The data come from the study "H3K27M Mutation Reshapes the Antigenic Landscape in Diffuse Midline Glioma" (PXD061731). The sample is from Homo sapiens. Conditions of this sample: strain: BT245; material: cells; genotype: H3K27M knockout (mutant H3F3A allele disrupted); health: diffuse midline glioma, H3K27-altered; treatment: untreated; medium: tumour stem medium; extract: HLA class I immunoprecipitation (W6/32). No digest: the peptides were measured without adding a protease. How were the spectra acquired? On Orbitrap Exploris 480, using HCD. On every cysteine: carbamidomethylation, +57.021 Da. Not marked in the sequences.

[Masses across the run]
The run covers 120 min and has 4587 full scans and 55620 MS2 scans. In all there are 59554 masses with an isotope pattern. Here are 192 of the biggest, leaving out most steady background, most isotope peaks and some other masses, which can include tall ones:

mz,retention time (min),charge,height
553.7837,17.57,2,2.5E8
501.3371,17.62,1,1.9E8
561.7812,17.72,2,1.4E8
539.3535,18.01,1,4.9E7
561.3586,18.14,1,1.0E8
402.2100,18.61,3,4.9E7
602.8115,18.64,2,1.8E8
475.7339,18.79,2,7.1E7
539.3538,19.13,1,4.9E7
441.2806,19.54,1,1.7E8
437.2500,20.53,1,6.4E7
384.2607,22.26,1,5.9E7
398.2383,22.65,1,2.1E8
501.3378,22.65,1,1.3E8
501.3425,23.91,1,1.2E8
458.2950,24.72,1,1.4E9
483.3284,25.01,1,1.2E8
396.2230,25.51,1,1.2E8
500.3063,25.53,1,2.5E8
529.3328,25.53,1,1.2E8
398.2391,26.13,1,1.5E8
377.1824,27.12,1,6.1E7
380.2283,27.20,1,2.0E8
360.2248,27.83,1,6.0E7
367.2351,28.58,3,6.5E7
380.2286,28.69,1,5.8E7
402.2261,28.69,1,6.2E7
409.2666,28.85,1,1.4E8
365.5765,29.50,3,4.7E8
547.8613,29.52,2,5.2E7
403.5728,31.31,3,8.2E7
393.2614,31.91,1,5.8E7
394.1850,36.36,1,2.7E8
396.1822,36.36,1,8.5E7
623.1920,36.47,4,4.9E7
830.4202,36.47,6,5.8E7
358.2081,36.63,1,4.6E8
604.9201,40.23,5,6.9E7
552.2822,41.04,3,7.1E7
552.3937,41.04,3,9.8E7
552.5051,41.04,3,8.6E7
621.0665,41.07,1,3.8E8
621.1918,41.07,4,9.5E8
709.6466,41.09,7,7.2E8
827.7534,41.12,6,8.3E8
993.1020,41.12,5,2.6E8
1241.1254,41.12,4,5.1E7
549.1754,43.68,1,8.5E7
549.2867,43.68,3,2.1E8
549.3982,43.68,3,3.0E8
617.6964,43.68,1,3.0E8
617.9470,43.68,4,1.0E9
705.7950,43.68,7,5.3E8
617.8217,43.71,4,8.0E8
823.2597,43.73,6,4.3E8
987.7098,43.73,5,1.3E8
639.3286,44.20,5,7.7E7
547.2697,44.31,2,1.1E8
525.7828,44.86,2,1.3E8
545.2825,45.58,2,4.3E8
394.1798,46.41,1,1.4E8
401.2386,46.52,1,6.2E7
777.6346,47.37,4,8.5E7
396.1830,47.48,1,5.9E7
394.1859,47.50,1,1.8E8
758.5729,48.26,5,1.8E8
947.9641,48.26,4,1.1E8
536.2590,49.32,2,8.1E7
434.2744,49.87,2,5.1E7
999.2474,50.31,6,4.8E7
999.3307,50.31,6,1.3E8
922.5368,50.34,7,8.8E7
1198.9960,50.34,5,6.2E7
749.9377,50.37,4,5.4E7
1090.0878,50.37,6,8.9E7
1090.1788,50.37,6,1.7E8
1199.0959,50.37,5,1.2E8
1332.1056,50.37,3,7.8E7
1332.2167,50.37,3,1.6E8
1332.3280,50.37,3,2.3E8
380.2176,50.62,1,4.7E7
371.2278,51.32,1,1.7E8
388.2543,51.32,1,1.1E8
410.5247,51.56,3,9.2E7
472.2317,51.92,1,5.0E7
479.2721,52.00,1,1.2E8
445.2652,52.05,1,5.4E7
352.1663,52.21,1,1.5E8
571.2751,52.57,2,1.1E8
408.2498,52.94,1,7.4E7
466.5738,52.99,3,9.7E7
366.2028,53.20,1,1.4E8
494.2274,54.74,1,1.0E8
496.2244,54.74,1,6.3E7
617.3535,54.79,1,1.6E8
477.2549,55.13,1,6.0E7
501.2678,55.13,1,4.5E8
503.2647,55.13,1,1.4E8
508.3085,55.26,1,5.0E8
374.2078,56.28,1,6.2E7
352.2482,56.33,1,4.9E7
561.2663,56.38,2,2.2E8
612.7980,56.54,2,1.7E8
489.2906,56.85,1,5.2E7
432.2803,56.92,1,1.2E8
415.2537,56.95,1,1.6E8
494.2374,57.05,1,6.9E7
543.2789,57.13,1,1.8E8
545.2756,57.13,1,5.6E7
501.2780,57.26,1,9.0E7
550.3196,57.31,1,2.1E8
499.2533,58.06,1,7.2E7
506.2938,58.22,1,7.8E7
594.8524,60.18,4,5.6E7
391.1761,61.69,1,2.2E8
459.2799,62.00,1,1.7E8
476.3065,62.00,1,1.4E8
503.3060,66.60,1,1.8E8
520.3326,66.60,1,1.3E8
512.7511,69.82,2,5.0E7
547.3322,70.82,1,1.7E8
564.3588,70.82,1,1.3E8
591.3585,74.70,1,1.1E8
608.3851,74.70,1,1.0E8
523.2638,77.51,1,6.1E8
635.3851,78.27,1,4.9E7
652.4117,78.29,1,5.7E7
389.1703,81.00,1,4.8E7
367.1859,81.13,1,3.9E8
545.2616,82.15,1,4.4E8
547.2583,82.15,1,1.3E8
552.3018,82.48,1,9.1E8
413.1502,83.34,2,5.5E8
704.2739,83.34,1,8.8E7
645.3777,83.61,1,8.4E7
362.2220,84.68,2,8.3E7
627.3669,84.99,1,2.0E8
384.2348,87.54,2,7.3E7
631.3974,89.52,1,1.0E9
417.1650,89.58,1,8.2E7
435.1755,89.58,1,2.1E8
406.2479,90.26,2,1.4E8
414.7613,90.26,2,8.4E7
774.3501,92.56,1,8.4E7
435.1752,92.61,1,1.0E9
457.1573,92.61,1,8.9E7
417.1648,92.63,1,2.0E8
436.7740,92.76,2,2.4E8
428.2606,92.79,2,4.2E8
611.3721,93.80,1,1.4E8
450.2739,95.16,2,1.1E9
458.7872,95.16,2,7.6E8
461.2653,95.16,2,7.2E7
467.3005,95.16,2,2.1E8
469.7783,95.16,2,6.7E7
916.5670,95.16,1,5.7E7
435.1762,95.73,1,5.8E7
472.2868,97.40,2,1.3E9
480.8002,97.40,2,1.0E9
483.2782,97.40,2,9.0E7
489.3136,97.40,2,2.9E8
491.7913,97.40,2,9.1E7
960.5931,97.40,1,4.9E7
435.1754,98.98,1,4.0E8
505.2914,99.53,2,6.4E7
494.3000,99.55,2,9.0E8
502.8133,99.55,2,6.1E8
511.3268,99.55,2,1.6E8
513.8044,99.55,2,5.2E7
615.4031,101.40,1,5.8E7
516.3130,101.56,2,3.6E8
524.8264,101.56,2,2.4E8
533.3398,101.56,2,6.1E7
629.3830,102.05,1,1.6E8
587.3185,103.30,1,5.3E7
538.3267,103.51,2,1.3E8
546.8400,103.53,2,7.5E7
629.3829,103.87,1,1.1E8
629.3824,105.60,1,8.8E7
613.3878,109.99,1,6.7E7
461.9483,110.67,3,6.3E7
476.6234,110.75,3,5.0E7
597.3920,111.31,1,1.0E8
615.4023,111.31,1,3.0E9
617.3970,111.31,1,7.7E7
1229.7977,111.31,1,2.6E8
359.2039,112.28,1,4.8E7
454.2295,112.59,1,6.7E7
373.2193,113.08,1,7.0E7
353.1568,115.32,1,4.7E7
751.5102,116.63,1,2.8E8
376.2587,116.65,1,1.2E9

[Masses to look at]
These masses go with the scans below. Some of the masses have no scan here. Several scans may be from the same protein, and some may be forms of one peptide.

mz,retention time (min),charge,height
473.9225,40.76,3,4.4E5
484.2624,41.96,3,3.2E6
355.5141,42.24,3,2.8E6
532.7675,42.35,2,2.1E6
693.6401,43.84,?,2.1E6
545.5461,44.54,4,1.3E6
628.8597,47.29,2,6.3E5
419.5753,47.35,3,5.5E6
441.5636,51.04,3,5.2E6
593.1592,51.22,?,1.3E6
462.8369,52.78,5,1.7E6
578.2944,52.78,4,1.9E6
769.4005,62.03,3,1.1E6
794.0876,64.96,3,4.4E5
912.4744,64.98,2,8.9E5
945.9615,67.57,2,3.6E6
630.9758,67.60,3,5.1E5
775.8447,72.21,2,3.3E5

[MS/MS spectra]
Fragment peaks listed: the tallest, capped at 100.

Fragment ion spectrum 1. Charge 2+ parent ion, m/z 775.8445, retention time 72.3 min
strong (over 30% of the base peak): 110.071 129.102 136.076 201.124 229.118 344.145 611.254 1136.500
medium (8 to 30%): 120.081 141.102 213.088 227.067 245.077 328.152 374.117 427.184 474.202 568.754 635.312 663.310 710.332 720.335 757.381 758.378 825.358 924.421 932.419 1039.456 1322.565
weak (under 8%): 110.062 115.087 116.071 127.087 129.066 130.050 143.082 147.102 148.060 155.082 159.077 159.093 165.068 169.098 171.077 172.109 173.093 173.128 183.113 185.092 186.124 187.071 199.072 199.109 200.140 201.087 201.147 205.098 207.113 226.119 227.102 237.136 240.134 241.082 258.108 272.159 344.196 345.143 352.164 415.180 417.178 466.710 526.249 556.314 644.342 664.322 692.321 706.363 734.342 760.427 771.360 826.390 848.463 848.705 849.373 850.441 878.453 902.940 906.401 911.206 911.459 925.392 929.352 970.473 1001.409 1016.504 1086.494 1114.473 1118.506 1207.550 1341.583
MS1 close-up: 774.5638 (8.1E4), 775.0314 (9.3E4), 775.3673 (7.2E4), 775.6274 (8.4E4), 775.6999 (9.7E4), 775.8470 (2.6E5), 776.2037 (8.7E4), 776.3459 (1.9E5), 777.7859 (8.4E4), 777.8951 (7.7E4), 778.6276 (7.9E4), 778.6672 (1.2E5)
Explained peaks:
* 110.071 = immonium H
* 127.087 = GP-28 internal
* 141.102 = AP-28 internal
* 155.082 = GP internal
* 159.077 = DA-28 internal
* 159.093 = immonium W
* 169.098 = AP internal
* 185.092 = PD-28 internal
* 187.071 = DA internal
* 201.124 = a2
* 205.098 = y1
* 213.088 = PD internal
* 229.118 = b2
* 237.136 = VH internal
* 344.145 = b3
* 352.164 = DVH internal
* 415.180 = b4
* 417.178 = y3
* 427.184 = PDVD internal
* 474.202 = y4
* 526.249 = PDVDV internal
* 568.754 = y10^2
* 611.254 = y5
* 663.310 = PDVDVH internal
* 692.321 = y6-18
* 710.332 = y6
* 825.358 = y7
* 906.401 = y8-18
* 924.421 = y8
* 1039.456 = y9
* 1118.506 = y10-18
* 1136.500 = y10
* 1207.550 = y11
* 1322.565 = y12
Assignment: DIDAPDVDVHGPDW
Confidence: 0.99
Also possible: n/a

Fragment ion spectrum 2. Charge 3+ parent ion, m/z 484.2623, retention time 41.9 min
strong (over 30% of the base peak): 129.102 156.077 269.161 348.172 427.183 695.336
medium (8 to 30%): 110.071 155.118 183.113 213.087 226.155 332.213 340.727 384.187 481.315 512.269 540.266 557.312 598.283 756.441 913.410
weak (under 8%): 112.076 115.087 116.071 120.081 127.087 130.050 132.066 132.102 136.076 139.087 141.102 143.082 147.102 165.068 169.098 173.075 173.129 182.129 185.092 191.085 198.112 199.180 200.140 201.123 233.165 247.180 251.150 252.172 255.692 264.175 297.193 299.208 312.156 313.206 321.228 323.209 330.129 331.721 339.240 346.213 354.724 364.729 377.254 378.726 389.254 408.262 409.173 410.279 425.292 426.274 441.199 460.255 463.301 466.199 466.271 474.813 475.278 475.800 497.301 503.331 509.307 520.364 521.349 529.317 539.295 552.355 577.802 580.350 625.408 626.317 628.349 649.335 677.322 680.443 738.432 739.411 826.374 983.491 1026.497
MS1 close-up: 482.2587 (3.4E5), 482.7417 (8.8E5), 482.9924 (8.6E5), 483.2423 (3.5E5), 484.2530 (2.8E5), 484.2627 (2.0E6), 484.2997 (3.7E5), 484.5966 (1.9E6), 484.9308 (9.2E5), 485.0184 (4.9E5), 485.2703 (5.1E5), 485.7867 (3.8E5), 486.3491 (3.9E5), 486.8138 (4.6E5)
Explained peaks:
* 110.071 = immonium H
* 141.102 = AP-28 internal
* 156.077 = y1
* 169.098 = AP internal
* 173.129 = IS-28 internal
* 182.129 = b2-18
* 183.113 = b2-17
* 185.092 = PD-28 internal
* 200.140 = b2
* 201.123 = IS internal
* 213.087 = PD internal
* 226.155 = PK internal
* 251.150 = y2-18
* 269.161 = y2
* 297.193 = b3
* 312.156 = PDV internal
* 313.206 = b6^2
* 330.129 = DVD internal
* 339.240 = PKI internal
* 348.172 = y6^2
* 378.726 = b7^2
* 384.187 = y3
* 408.262 = b4-17
* 410.279 = APKI internal
* 425.292 = b4
* 426.274 = PKIS internal
* 427.183 = PDVD internal
* 520.364 = b5-18
* 521.349 = b5-17
* 540.266 = PDVDL internal
* 557.312 = PKISM internal
* 577.802 = y10^2
* 598.283 = y5
* 625.408 = b6
* 677.322 = y6-18
* 695.336 = y6
* 738.432 = b7-18
* 739.411 = b7-17
* 756.441 = b7
* 826.374 = y7
* 913.410 = y8
* 1026.497 = y9
Assignment: KAPKISMPDVDLH
Confidence: 0.99
Also possible: n/a

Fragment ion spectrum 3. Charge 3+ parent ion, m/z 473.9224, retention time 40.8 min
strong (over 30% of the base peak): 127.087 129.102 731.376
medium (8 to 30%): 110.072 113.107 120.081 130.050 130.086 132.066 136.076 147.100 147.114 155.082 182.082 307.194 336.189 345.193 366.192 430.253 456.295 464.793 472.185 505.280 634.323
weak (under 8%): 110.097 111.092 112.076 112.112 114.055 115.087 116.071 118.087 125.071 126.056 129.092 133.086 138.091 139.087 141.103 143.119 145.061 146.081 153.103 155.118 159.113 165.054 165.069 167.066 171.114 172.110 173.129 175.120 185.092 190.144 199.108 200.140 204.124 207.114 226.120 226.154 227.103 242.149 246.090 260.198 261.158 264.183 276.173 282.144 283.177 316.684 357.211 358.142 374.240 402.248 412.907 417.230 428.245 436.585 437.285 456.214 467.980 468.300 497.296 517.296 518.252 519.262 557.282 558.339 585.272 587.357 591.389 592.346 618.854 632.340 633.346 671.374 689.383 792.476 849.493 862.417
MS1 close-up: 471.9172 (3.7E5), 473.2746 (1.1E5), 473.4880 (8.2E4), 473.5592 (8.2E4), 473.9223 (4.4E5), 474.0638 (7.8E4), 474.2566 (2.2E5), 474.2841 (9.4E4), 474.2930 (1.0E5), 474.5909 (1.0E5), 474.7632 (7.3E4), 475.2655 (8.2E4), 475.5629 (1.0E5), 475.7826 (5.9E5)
Explained peaks:
* 120.081 = immonium F
* 127.087 = a2
* 129.102 = y1-18
* 130.086 = y1-17
* 133.086 = b3-18^2
* 147.114 = y1
* 155.082 = b2
* 207.114 = b4-17^2
* 260.198 = y2
* 283.177 = b3
* 336.189 = b6-18^2
* 345.193 = b6^2
* 357.211 = y3-17
* 358.142 = MPE internal
* 366.192 = y6^2
* 374.240 = y3
* 472.185 = PEMN internal
* 505.280 = y4
* 558.339 = b5
* 585.272 = PEMNI internal
* 633.346 = y10^2
* 634.323 = y5
* 671.374 = b6-18
* 689.383 = b6
* 731.376 = y6
* 862.417 = y7
Assignment: GPKFKMPEMNIK
Confidence: 0.99
Also possible: n/a

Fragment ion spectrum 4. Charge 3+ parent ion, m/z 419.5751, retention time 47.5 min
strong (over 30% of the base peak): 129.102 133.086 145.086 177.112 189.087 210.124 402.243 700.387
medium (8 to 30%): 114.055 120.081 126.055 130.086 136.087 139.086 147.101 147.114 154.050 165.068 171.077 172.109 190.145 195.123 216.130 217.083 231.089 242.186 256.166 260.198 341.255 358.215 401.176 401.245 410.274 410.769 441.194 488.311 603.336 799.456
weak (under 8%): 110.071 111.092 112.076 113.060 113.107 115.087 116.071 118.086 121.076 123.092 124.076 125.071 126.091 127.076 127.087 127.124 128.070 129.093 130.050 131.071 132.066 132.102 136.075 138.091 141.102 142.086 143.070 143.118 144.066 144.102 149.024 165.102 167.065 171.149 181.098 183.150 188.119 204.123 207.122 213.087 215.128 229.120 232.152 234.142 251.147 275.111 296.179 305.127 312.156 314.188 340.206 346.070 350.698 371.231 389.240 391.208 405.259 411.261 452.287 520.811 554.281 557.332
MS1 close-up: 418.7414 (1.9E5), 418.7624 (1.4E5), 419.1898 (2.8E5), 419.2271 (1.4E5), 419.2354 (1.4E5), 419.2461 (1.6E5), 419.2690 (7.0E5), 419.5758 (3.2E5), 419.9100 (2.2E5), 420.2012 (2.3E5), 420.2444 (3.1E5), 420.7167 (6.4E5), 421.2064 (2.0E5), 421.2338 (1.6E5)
Explained peaks:
* 129.102 = y1-18
* 130.086 = y1-17
* 147.114 = y1
* 189.087 = a2
* 195.123 = y3^2
* 217.083 = b2
* 242.186 = y2-18
* 260.198 = y2
* 312.156 = b3-18
* 350.698 = y6^2
* 371.231 = y3-18
* 389.240 = y3
* 488.311 = y4
* 557.332 = b5
* 603.336 = y5
* 700.387 = y6
* 799.456 = y7
Assignment: SEIKVPDVELK
Confidence: 0.99
Also possible: n/a

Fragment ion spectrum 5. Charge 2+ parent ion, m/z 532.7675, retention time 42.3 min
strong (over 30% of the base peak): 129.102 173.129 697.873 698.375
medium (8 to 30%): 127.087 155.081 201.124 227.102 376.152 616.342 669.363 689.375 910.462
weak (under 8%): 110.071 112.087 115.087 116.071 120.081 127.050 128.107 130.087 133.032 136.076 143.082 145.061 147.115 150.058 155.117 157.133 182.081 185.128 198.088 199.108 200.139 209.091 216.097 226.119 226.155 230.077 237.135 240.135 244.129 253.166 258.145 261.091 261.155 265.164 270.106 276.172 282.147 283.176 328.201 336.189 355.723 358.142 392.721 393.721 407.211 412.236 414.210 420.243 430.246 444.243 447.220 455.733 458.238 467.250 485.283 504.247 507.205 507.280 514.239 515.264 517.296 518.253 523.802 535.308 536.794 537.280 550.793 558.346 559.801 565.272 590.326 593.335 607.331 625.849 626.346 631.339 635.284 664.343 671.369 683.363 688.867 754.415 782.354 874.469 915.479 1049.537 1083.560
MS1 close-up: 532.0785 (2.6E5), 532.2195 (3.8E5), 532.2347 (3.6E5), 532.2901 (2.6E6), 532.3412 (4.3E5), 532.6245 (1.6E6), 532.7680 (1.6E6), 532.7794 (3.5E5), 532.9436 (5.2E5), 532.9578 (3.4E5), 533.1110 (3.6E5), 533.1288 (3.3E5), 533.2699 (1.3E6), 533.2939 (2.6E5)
Relative to scan 3, the neutral mass is about 355.22 Da lighter. Shared peaks include scan 3's b2, b3, b5 and b6. Moved by the same mass, divided by the ion's charge: scan 3's y4 to 150.058 (y1 here), y6 to 376.152 (y3 here), y10^2 to 455.733 (y7^2 here).
Explained peaks:
* 120.081 = immonium F
* 127.087 = a2
* 150.058 = y1
* 155.081 = b2
* 261.091 = y2-18
* 265.164 = b3-18
* 283.176 = b3
* 336.189 = b6-18^2
* 358.142 = y3-18
* 376.152 = y3
* 393.721 = b7^2
* 407.211 = FKM internal
* 412.236 = b4-18
* 430.246 = b4
* 447.220 = y7-17^2
* 455.733 = y7^2
* 458.238 = b8^2
* 504.247 = y8^2
* 535.308 = KFKM internal
* 558.346 = b5
* 635.284 = y5
* 671.369 = b6-18
* 689.375 = b6
* 782.354 = y6
* 910.462 = y7
* 915.479 = b8
Assignment: GPKFKMPEM
Confidence: 0.99
Also possible: n/a

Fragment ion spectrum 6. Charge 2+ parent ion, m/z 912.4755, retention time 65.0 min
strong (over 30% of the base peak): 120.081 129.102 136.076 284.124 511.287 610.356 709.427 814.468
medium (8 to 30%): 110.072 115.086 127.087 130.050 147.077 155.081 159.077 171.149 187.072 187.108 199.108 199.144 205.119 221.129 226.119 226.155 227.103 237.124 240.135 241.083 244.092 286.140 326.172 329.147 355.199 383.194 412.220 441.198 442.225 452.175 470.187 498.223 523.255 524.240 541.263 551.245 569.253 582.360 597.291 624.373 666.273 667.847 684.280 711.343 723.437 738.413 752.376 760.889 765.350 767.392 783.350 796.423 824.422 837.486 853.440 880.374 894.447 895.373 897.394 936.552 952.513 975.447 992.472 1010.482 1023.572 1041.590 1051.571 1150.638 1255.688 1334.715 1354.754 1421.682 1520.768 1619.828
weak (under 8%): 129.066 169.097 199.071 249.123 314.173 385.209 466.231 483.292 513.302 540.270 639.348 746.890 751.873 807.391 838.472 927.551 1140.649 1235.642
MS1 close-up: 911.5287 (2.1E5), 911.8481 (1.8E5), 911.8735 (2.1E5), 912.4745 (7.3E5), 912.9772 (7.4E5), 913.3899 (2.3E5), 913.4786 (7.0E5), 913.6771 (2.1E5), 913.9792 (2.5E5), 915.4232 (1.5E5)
Explained peaks:
* 159.077 = a2
* 187.072 = b2
* 187.108 = y2-18
* 205.119 = y2
* 244.092 = b3
* 284.124 = EGP internal
* 286.140 = ADV internal
* 314.173 = VDV internal
* 326.172 = PEV internal
* 329.147 = DVN internal
* 383.194 = GPEV internal
* 385.209 = ADVV internal
* 412.220 = PKAD internal
* 441.198 = PEVD internal
* 452.175 = b5-18
* 470.187 = b5
* 511.287 = PKADV internal
* 540.270 = PEVDV internal
* 541.263 = a6
* 551.245 = b6-18
* 569.253 = b6
* 610.356 = PKADVV internal
* 666.273 = b7-18
* 684.280 = b7
* 711.343 = b14^2
* 751.873 = b15-18^2
* 752.376 = b15-17^2
* 760.889 = b15^2
* 765.350 = b8-18
* 783.350 = b8
* 814.468 = y8
* 880.374 = b9-17
* 897.394 = b9
* 927.551 = y9
* 992.472 = b10-18
* 1010.482 = b10
* 1023.572 = y10-18
* 1041.590 = y10
* 1140.649 = y11
* 1235.642 = b12
* 1255.688 = y12
* 1354.754 = y13
* 1421.682 = b14
* 1520.768 = b15
* 1619.828 = b16
Assignment: GEGPEVDVNLPKADVVVS
Confidence: 0.99
Also possible: n/a

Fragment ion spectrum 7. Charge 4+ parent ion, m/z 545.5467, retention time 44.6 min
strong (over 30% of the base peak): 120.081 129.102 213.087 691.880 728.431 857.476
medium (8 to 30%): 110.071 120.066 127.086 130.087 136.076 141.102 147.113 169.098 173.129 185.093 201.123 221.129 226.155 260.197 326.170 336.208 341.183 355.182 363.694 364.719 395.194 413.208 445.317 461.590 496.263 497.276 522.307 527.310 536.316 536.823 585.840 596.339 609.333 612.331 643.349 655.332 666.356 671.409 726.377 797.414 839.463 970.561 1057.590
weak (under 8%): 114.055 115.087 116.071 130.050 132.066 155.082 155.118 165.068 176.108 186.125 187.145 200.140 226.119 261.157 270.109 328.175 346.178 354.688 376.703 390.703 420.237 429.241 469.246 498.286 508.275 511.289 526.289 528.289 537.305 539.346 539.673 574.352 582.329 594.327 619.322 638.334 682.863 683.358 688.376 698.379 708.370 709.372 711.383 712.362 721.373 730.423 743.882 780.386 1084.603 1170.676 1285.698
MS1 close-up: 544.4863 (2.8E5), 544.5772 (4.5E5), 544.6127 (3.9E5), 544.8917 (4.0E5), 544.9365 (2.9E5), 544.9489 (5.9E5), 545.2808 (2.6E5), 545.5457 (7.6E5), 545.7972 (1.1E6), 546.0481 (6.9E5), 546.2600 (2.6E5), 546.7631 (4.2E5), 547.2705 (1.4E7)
Explained peaks:
* 127.086 = GP-28 internal
* 129.102 = y1-18
* 130.087 = y1-17
* 141.102 = a2
* 147.113 = y1
* 155.082 = GP internal
* 169.098 = b2
* 173.129 = LS-28 internal
* 185.093 = PD-28 internal
* 186.125 = GK internal
* 201.123 = LS internal
* 213.087 = PD internal
* 226.155 = PK internal
* 260.197 = y2
* 326.170 = PDL internal
* 336.208 = y6^2
* 354.688 = b7-18^2
* 355.182 = b7-17^2
* 363.694 = b7^2
* 364.719 = y7^2
* 390.703 = b8-17^2
* 420.237 = y8-18^2
* 429.241 = y8^2
* 445.317 = y4
* 461.590 = y13^3
* 511.289 = b5
* 526.289 = PDLSL internal
* 574.352 = y5
* 585.840 = y11^2
* 594.327 = b6-18
* 612.331 = b6
* 643.349 = y12^2
* 655.332 = PDLSLE internal
* 671.409 = y6
* 683.358 = y13-17^2
* 691.880 = y13^2
* 708.370 = b7-18
* 726.377 = b7
* 728.431 = y7
* 780.386 = b8-17
* 797.414 = b8
* 839.463 = y8-18
* 857.476 = y8
* 970.561 = y9
* 1057.590 = y10
* 1170.676 = y11
* 1285.698 = y12
Assignment: APKVDTNAPDLSLEGPEGKLK
Confidence: 0.99
Also possible: n/a

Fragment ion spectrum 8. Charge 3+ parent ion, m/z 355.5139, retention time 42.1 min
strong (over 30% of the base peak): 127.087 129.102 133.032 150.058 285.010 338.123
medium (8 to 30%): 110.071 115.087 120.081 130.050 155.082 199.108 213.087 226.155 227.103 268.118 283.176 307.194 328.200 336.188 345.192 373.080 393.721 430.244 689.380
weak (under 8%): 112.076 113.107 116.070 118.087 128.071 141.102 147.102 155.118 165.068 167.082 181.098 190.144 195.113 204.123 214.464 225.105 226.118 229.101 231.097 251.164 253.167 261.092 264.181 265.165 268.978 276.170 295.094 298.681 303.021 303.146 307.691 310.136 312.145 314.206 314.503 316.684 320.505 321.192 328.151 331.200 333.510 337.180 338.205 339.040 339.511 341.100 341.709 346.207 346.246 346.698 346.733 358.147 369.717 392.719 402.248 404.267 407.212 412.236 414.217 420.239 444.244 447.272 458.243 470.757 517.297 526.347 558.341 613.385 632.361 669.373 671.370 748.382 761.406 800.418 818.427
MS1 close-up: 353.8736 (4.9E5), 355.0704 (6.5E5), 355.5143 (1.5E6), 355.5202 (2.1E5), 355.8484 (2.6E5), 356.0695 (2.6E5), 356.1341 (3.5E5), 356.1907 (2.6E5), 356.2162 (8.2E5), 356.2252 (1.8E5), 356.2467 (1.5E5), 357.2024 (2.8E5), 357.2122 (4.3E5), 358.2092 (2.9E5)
The same neutral mass as scan 5, at another charge and at about the same time. Shared peaks include scan 5's b2, b3, b4, b5, b6, b7^2, b8^2 and y1.
Explained peaks:
* 120.081 = immonium F
* 127.087 = a2
* 150.058 = y1
* 155.082 = b2
* 261.092 = y2-18
* 265.165 = b3-18
* 283.176 = b3
* 336.188 = b6-18^2
* 345.192 = b6^2
* 358.147 = y3-18
* 393.721 = b7^2
* 402.248 = a4
* 404.267 = KFK internal
* 407.212 = FKM internal
* 412.236 = b4-18
* 430.244 = b4
* 458.243 = b8^2
* 558.341 = b5
* 632.361 = PKFKM internal
* 671.370 = b6-18
* 689.380 = b6
Assignment: GPKFKMPEM
Confidence: 0.99
Also possible: n/a

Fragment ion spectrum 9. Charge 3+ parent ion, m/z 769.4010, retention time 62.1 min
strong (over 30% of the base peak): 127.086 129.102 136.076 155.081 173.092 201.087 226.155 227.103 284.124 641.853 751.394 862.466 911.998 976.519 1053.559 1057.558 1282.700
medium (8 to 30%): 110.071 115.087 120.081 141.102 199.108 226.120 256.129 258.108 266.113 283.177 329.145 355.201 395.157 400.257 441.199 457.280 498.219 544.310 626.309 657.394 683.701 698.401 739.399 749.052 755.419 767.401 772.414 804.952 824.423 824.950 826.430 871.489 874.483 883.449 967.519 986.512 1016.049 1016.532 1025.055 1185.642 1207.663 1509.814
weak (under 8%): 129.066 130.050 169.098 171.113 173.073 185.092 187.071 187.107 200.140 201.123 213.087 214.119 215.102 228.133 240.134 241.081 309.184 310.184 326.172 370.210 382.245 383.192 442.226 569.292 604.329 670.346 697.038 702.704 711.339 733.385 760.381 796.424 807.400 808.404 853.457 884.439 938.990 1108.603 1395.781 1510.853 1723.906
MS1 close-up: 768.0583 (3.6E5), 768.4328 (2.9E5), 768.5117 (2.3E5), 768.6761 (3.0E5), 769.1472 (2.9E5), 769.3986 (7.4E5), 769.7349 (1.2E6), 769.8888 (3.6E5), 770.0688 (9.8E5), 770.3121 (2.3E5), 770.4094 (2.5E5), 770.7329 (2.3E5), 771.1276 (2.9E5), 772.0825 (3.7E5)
Explained peaks:
* 127.086 = GP-28 internal
* 155.081 = GP internal
* 173.092 = a2
* 187.071 = EG internal
* 187.107 = VD-28 internal
* 199.108 = PE-28 internal
* 200.140 = KA internal
* 201.087 = b2
* 201.123 = IS internal
* 214.119 = VN internal
* 215.102 = VD internal
* 226.155 = PK internal
* 227.103 = PE internal
* 228.133 = NL internal
* 258.108 = b3
* 266.113 = EGP-18 internal
* 283.177 = GPK internal
* 284.124 = EGP internal
* 326.172 = PEV internal
* 329.145 = DVN internal
* 370.210 = SGPK internal
* 382.245 = y4-18
* 383.192 = GPEV internal
* 400.257 = y4
* 441.199 = PEVD internal
* 457.280 = y5
* 544.310 = y6
* 641.853 = y13^2
* 657.394 = y7
* 683.701 = y20^3
* 698.401 = y14^2
* 702.704 = y21^3
* 755.419 = y15^2
* 772.414 = y8
* 804.952 = y16^2
* 853.457 = y17-18^2
* 862.466 = y17^2
* 871.489 = y9
* 911.998 = y18^2
* 967.519 = y19-18^2
* 976.519 = y19^2
* 986.512 = y10
* 1016.049 = y20-18^2
* 1016.532 = y20-17^2
* 1025.055 = y20^2
* 1053.559 = y21^2
* 1057.558 = y11
* 1185.642 = y12
* 1282.700 = y13
* 1395.781 = y14
* 1509.814 = y15
* 1723.906 = y17
Assignment: AEGPEVDVNLPKADVDISGPKVG
Confidence: 0.99
Also possible: n/a

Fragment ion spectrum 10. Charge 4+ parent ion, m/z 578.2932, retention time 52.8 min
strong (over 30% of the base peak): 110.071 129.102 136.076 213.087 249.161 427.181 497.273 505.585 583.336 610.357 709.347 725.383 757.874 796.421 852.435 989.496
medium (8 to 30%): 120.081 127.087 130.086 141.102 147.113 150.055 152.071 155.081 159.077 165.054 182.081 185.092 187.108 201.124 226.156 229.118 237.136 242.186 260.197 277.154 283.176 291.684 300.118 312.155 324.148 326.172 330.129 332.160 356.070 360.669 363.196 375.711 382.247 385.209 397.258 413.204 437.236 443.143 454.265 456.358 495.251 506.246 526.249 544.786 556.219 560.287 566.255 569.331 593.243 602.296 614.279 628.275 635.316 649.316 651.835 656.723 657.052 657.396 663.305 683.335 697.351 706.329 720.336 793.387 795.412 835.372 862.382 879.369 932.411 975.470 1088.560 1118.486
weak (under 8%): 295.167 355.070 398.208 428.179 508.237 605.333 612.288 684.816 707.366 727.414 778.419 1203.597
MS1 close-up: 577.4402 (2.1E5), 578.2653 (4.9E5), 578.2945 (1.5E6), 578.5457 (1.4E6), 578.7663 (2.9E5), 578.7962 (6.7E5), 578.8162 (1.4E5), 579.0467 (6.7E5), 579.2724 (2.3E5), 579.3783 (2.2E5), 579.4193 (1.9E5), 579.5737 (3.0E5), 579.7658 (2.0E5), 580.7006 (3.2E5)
Explained peaks:
* 110.071 = immonium H
* 127.087 = a2
* 129.102 = y1-18
* 130.086 = y1-17
* 147.113 = y1
* 155.081 = b2
* 185.092 = PD-28 internal
* 201.124 = DI-28 internal
* 213.087 = PD internal
* 226.156 = PK internal
* 229.118 = DI internal
* 237.136 = VH internal
* 242.186 = y2-18
* 260.197 = y2
* 283.176 = b3
* 312.155 = PDV internal
* 324.148 = WH internal
* 330.129 = DVD internal
* 363.196 = b7^2
* 382.247 = b4
* 397.258 = y3
* 398.208 = y6^2
* 427.181 = PDVD internal
* 495.251 = y8^2
* 497.273 = b5
* 505.585 = y13^3
* 526.249 = PDVDV internal
* 544.786 = y9^2
* 583.336 = y4
* 602.296 = y10^2
* 610.357 = b6
* 651.835 = y11^2
* 663.305 = PDVDVH internal
* 707.366 = b7-18
* 709.347 = y12^2
* 725.383 = b7
* 757.874 = y13^2
* 778.419 = b8-18
* 793.387 = y14^2
* 795.412 = y6
* 796.421 = b8
* 852.435 = y7
* 989.496 = y8
* 1088.560 = y9
* 1203.597 = y10
Assignment: GPKVDIDAPDVDVHGPDWHLK
Confidence: 0.99
Also possible: n/a

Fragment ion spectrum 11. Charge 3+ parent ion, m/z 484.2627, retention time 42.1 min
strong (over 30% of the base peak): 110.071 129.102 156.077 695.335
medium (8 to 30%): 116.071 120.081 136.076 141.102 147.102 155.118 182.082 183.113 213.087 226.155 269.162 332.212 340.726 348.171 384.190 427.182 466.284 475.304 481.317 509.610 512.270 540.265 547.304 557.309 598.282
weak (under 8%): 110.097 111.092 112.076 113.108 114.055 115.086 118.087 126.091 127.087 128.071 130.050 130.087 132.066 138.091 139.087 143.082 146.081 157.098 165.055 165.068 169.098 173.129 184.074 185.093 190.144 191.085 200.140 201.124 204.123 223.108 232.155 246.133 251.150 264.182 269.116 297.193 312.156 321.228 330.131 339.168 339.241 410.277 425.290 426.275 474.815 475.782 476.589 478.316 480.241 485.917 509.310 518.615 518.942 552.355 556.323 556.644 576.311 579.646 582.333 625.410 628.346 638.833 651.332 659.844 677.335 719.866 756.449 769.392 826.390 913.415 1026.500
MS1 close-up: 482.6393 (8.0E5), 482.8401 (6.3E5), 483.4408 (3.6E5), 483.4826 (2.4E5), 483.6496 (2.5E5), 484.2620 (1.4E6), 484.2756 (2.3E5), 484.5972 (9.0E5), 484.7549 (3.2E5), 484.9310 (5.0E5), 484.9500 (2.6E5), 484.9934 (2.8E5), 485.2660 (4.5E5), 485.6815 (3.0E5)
The same precursor as scan 2 and at about the same time. Shared peaks include scan 2's y2, y3, y5, y6, y6^2, y7, y8 and y9.
Explained peaks:
* 110.071 = immonium H
* 156.077 = y1
* 183.113 = b2-17
* 200.140 = b2
* 251.150 = y2-18
* 269.162 = y2
* 297.193 = b3
* 312.156 = PDV internal
* 330.131 = DVD internal
* 339.168 = y6-18^2
* 339.241 = PKI internal
* 348.171 = y6^2
* 384.190 = y3
* 410.277 = APKI internal
* 425.290 = b4
* 426.275 = PKIS internal
* 427.182 = PDVD internal
* 540.265 = PDVDL internal
* 598.282 = y5
* 625.410 = b6
* 677.335 = y6-18
* 695.335 = y6
* 756.449 = b7
* 826.390 = y7
* 913.415 = y8
* 1026.500 = y9
Assignment: KAPKISMPDVDLH
Confidence: 0.99
Also possible: n/a

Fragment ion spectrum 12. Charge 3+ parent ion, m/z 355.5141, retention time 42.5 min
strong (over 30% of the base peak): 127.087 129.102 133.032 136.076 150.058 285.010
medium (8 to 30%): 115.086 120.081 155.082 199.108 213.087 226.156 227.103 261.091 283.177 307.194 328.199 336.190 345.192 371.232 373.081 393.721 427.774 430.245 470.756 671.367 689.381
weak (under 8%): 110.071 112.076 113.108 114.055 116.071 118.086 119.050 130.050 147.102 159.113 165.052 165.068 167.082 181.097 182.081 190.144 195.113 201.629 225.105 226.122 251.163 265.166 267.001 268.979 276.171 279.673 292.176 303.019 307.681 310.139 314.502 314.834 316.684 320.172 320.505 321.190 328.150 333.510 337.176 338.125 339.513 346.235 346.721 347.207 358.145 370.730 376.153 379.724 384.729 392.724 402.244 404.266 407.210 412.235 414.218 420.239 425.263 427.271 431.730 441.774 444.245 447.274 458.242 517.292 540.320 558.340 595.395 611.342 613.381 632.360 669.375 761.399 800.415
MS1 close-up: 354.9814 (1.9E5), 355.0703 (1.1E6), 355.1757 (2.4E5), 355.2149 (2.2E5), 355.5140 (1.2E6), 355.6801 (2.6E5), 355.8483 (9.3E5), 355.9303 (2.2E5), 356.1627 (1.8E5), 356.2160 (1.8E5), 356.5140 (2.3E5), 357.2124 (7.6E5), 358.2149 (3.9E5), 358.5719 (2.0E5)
Same neutral mass as scan 5, in a different charge state and at about the same time. The peaks in common include that scan's b3, b4, b5, b6, b7^2, b8^2, y1 and y3.
Explained peaks:
* 120.081 = immonium F
* 127.087 = a2
* 150.058 = y1
* 155.082 = b2
* 261.091 = y2-18
* 265.166 = b3-18
* 279.673 = b5^2
* 283.177 = b3
* 336.190 = b6-18^2
* 345.192 = b6^2
* 358.145 = y3-18
* 376.153 = y3
* 393.721 = b7^2
* 404.266 = KFK internal
* 407.210 = FKM internal
* 412.235 = b4-18
* 430.245 = b4
* 458.242 = b8^2
* 558.340 = b5
* 632.360 = PKFKM internal
* 671.367 = b6-18
* 689.381 = b6
Assignment: GPKFKMPEM
Confidence: 0.99
Also possible: n/a

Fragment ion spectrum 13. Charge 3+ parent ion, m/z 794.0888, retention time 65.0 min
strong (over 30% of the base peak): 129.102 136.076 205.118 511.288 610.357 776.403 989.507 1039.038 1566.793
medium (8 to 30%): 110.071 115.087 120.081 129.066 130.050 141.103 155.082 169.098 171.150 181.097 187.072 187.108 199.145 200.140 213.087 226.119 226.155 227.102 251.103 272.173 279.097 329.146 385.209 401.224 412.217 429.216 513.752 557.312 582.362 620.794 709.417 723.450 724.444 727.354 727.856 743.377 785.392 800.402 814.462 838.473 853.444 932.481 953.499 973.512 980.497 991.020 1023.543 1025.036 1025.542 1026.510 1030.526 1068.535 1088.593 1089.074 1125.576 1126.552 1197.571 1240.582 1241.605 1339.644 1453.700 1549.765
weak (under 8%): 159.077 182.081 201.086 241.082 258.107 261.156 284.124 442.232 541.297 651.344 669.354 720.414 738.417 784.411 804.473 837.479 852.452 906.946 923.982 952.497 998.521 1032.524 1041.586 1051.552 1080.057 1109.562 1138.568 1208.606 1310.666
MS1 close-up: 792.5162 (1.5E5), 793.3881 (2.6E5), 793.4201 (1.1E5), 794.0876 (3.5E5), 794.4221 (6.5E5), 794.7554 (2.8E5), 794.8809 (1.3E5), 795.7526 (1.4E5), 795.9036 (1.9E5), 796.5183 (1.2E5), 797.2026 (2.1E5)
Compared with scan 6, the neutral mass is about 556.31 Da heavier. The peaks in common include scan 6's y2, y8 and y10. Shifted by that mass: that scan's b2 to 743.377 (b7 here), b3 to 800.402 (b8 here), b5 to 1026.510 (b10 here), b6 to 1125.576 (b11 here), b7 to 1240.582 (b12 here).
Explained peaks:
* 187.108 = y2-18
* 205.118 = y2
* 284.124 = EGP internal
* 329.146 = DVN internal
* 385.209 = ADVV internal
* 401.224 = a4
* 412.217 = PKAD internal
* 429.216 = b4
* 442.232 = DVNL internal
* 511.288 = PKADV internal
* 513.752 = b10^2
* 557.312 = b5
* 610.357 = PKADVV internal
* 620.794 = b12^2
* 727.354 = b14^2
* 727.856 = b14^2 M+1
* 743.377 = b7
* 800.402 = b8
* 814.462 = y8
* 980.497 = b19-18^2
* 989.507 = b19^2
* 1026.510 = b10
* 1030.526 = b20-17^2
* 1039.038 = b20^2
* 1041.586 = y10
* 1080.057 = b21-17^2
* 1125.576 = b11
* 1240.582 = b12
* 1339.644 = b13
* 1453.700 = b14
* 1549.765 = b15-17
* 1566.793 = b15
Assignment: MPSLKGEGPEVDVNLPKADVVVS
Confidence: 0.99
Also possible: n/a
Probable co-eluting peptide: DYIEDDNPELIRP/2 at m/z 794.88, with y2 272.173, b2 279.097, y8 953.499, y9 1068.535, y10 1197.571, y11 1310.666

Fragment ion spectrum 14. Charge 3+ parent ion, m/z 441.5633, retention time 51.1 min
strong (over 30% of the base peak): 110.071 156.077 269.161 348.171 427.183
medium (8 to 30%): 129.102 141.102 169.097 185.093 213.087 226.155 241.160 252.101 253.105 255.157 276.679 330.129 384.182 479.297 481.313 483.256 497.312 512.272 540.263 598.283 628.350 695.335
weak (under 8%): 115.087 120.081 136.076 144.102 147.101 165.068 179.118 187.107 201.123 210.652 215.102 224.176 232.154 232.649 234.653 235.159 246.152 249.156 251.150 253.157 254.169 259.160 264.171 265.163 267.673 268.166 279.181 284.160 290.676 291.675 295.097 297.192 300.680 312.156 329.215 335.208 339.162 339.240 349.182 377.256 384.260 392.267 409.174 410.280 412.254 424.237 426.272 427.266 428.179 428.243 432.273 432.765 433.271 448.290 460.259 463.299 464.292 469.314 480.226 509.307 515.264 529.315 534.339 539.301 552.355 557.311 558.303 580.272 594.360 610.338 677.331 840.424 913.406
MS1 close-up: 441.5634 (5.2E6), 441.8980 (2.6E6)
Against scan 2, the neutral mass is about 128.10 Da lighter. Recurring here: scan 2's y1, y2, y5, y6, y6^2 and y8. Shifted by that mass, divided by the ion's charge: that scan's b3 to 169.097 (b2 here), b4 to 297.192 (b3 here), b6 to 497.312 (b5 here), b6^2 to 249.156 (b5^2 here), b7 to 628.350 (b6 here).
Explained peaks:
* 110.071 = immonium H
* 141.102 = a2
* 156.077 = y1
* 169.097 = b2
* 185.093 = PD-28 internal
* 187.107 = DV-28 internal
* 201.123 = IS internal
* 213.087 = PD internal
* 215.102 = DV internal
* 226.155 = PK internal
* 249.156 = b5^2
* 251.150 = y2-18
* 269.161 = y2
* 279.181 = b3-18
* 297.192 = b3
* 312.156 = PDV internal
* 329.215 = KIS internal
* 330.129 = DVD internal
* 339.162 = y6-18^2
* 339.240 = PKI internal
* 348.171 = y6^2
* 392.267 = b4-18
* 410.280 = b4
* 426.272 = PKIS internal
* 427.183 = PDVD internal
* 460.259 = KISM internal
* 469.314 = a5
* 479.297 = b5-18
* 483.256 = y4
* 497.312 = b5
* 540.263 = PDVDL internal
* 557.311 = PKISM internal
* 580.272 = y5-18
* 598.283 = y5
* 610.338 = b6-18
* 628.350 = b6
* 677.331 = y6-18
* 695.335 = y6
* 840.424 = b8
* 913.406 = y8
Assignment: APKISMPDVDLH
Confidence: 0.99
Also possible: n/a

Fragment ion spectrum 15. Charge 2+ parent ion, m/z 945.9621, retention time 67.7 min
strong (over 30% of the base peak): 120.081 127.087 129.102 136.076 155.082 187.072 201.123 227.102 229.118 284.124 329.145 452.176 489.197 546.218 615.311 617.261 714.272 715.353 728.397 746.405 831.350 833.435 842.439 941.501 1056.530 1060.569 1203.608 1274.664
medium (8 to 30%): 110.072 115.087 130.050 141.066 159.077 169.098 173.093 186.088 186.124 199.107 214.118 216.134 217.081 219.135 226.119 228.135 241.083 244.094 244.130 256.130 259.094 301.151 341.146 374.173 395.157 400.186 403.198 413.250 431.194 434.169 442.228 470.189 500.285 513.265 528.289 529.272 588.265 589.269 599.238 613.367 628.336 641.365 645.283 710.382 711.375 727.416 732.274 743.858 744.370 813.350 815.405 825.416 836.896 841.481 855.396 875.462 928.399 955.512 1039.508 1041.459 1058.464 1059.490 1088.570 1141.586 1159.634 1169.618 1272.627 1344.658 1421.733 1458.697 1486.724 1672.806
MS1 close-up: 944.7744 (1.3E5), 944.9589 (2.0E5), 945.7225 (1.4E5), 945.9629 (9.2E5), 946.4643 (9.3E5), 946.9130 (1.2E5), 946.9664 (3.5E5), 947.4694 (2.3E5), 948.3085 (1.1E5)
Explained peaks:
* 120.081 = immonium F
* 159.077 = a2
* 187.072 = b2
* 201.123 = y2-18
* 219.135 = y2
* 244.094 = b3
* 284.124 = EGP internal
* 329.145 = DVN internal
* 341.146 = b4
* 374.173 = PEF internal
* 400.186 = ANVD internal
* 413.250 = KANV internal
* 431.194 = GPEF internal
* 442.228 = DVNL internal
* 452.176 = b5-18
* 470.189 = b5
* 489.197 = PEFD internal
* 529.272 = y5-18
* 588.265 = PEFDV internal
* 599.238 = b6-18
* 617.261 = b6
* 711.375 = y13^2
* 714.272 = b7-18
* 728.397 = y7-18
* 732.274 = b7
* 746.405 = y7
* 813.350 = b8-18
* 815.405 = y15-18^2
* 831.350 = b8
* 833.435 = y8
* 836.896 = b16^2
* 1041.459 = b10-17
* 1058.464 = b10
* 1060.569 = y10
* 1159.634 = y11
* 1274.664 = y12
* 1344.658 = b13
* 1421.733 = y13
* 1458.697 = b14
* 1672.806 = b16
Assignment: GEGPEFDVNLSKANVDIS
Confidence: 0.99
Also possible: n/a

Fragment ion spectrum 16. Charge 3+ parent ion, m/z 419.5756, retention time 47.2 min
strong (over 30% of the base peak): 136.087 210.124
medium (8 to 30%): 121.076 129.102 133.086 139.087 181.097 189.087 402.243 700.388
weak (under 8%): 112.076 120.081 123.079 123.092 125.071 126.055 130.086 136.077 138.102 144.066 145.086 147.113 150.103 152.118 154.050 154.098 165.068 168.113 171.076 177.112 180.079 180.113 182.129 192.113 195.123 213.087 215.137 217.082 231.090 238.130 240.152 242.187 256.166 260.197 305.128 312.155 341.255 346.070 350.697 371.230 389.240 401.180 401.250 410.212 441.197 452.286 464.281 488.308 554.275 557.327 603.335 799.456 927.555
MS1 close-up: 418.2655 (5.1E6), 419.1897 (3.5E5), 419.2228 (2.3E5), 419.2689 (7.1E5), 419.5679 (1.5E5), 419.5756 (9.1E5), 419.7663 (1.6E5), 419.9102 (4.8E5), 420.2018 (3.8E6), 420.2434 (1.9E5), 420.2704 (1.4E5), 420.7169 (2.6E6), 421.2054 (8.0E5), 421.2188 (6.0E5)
The same precursor as scan 4 and at about the same time. Recurring here: scan 4's y2, y3, y3^2, y4, y5, y6, y6^2 and y7.
Explained peaks:
* 129.102 = y1-18
* 130.086 = y1-17
* 147.113 = y1
* 189.087 = a2
* 195.123 = y3^2
* 217.082 = b2
* 242.187 = y2-18
* 260.197 = y2
* 312.155 = b3-18
* 350.697 = y6^2
* 371.230 = y3-18
* 389.240 = y3
* 464.281 = y8^2
* 488.308 = y4
* 557.327 = b5
* 603.335 = y5
* 700.388 = y6
* 799.456 = y7
* 927.555 = y8
Assignment: SEIKVPDVELK
Confidence: 0.99
Also possible: n/a

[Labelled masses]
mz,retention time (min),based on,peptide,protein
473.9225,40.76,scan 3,GPKFKMPEMNIK,AHNAK
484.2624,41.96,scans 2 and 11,KAPKISMPDVDLH,AHNAK
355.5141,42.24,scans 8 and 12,GPKFKMPEM,AHNAK
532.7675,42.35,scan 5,GPKFKMPEM,AHNAK
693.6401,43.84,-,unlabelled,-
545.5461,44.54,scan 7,APKVDTNAPDLSLEGPEGKLK,AHNAK
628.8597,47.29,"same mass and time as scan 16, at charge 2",SEIKVPDVELK,AHNAK
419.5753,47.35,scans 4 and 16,SEIKVPDVELK,AHNAK
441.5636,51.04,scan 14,APKISMPDVDLH,AHNAK
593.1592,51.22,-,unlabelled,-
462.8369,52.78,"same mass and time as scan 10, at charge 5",GPKVDIDAPDVDVHGPDWHLK,AHNAK
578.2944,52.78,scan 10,GPKVDIDAPDVDVHGPDWHLK,AHNAK
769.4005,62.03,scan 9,AEGPEVDVNLPKADVDISGPKVG,AHNAK
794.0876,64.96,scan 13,MPSLKGEGPEVDVNLPKADVVVS,AHNAK
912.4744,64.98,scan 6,GEGPEVDVNLPKADVVVS,AHNAK
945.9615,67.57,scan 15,GEGPEFDVNLSKANVDIS,AHNAK
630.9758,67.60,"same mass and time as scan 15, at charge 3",GEGPEFDVNLSKANVDIS,AHNAK
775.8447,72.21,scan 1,DIDAPDVDVHGPDW,AHNAK

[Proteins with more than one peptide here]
- Scans 1, 2, 3, 4, 5, 6, 7, 8, 9, 10, 11, 12, 13, 14, 15 and 16: 12 peptides of Neuroblast differentiation-associated protein AHNAK (AHNAK, Q09666). These scans cover residues 728-748, 803-814, 845-855, 892-914, 942-954, 1013-1051 and 1136-1158 of its 5890 residues.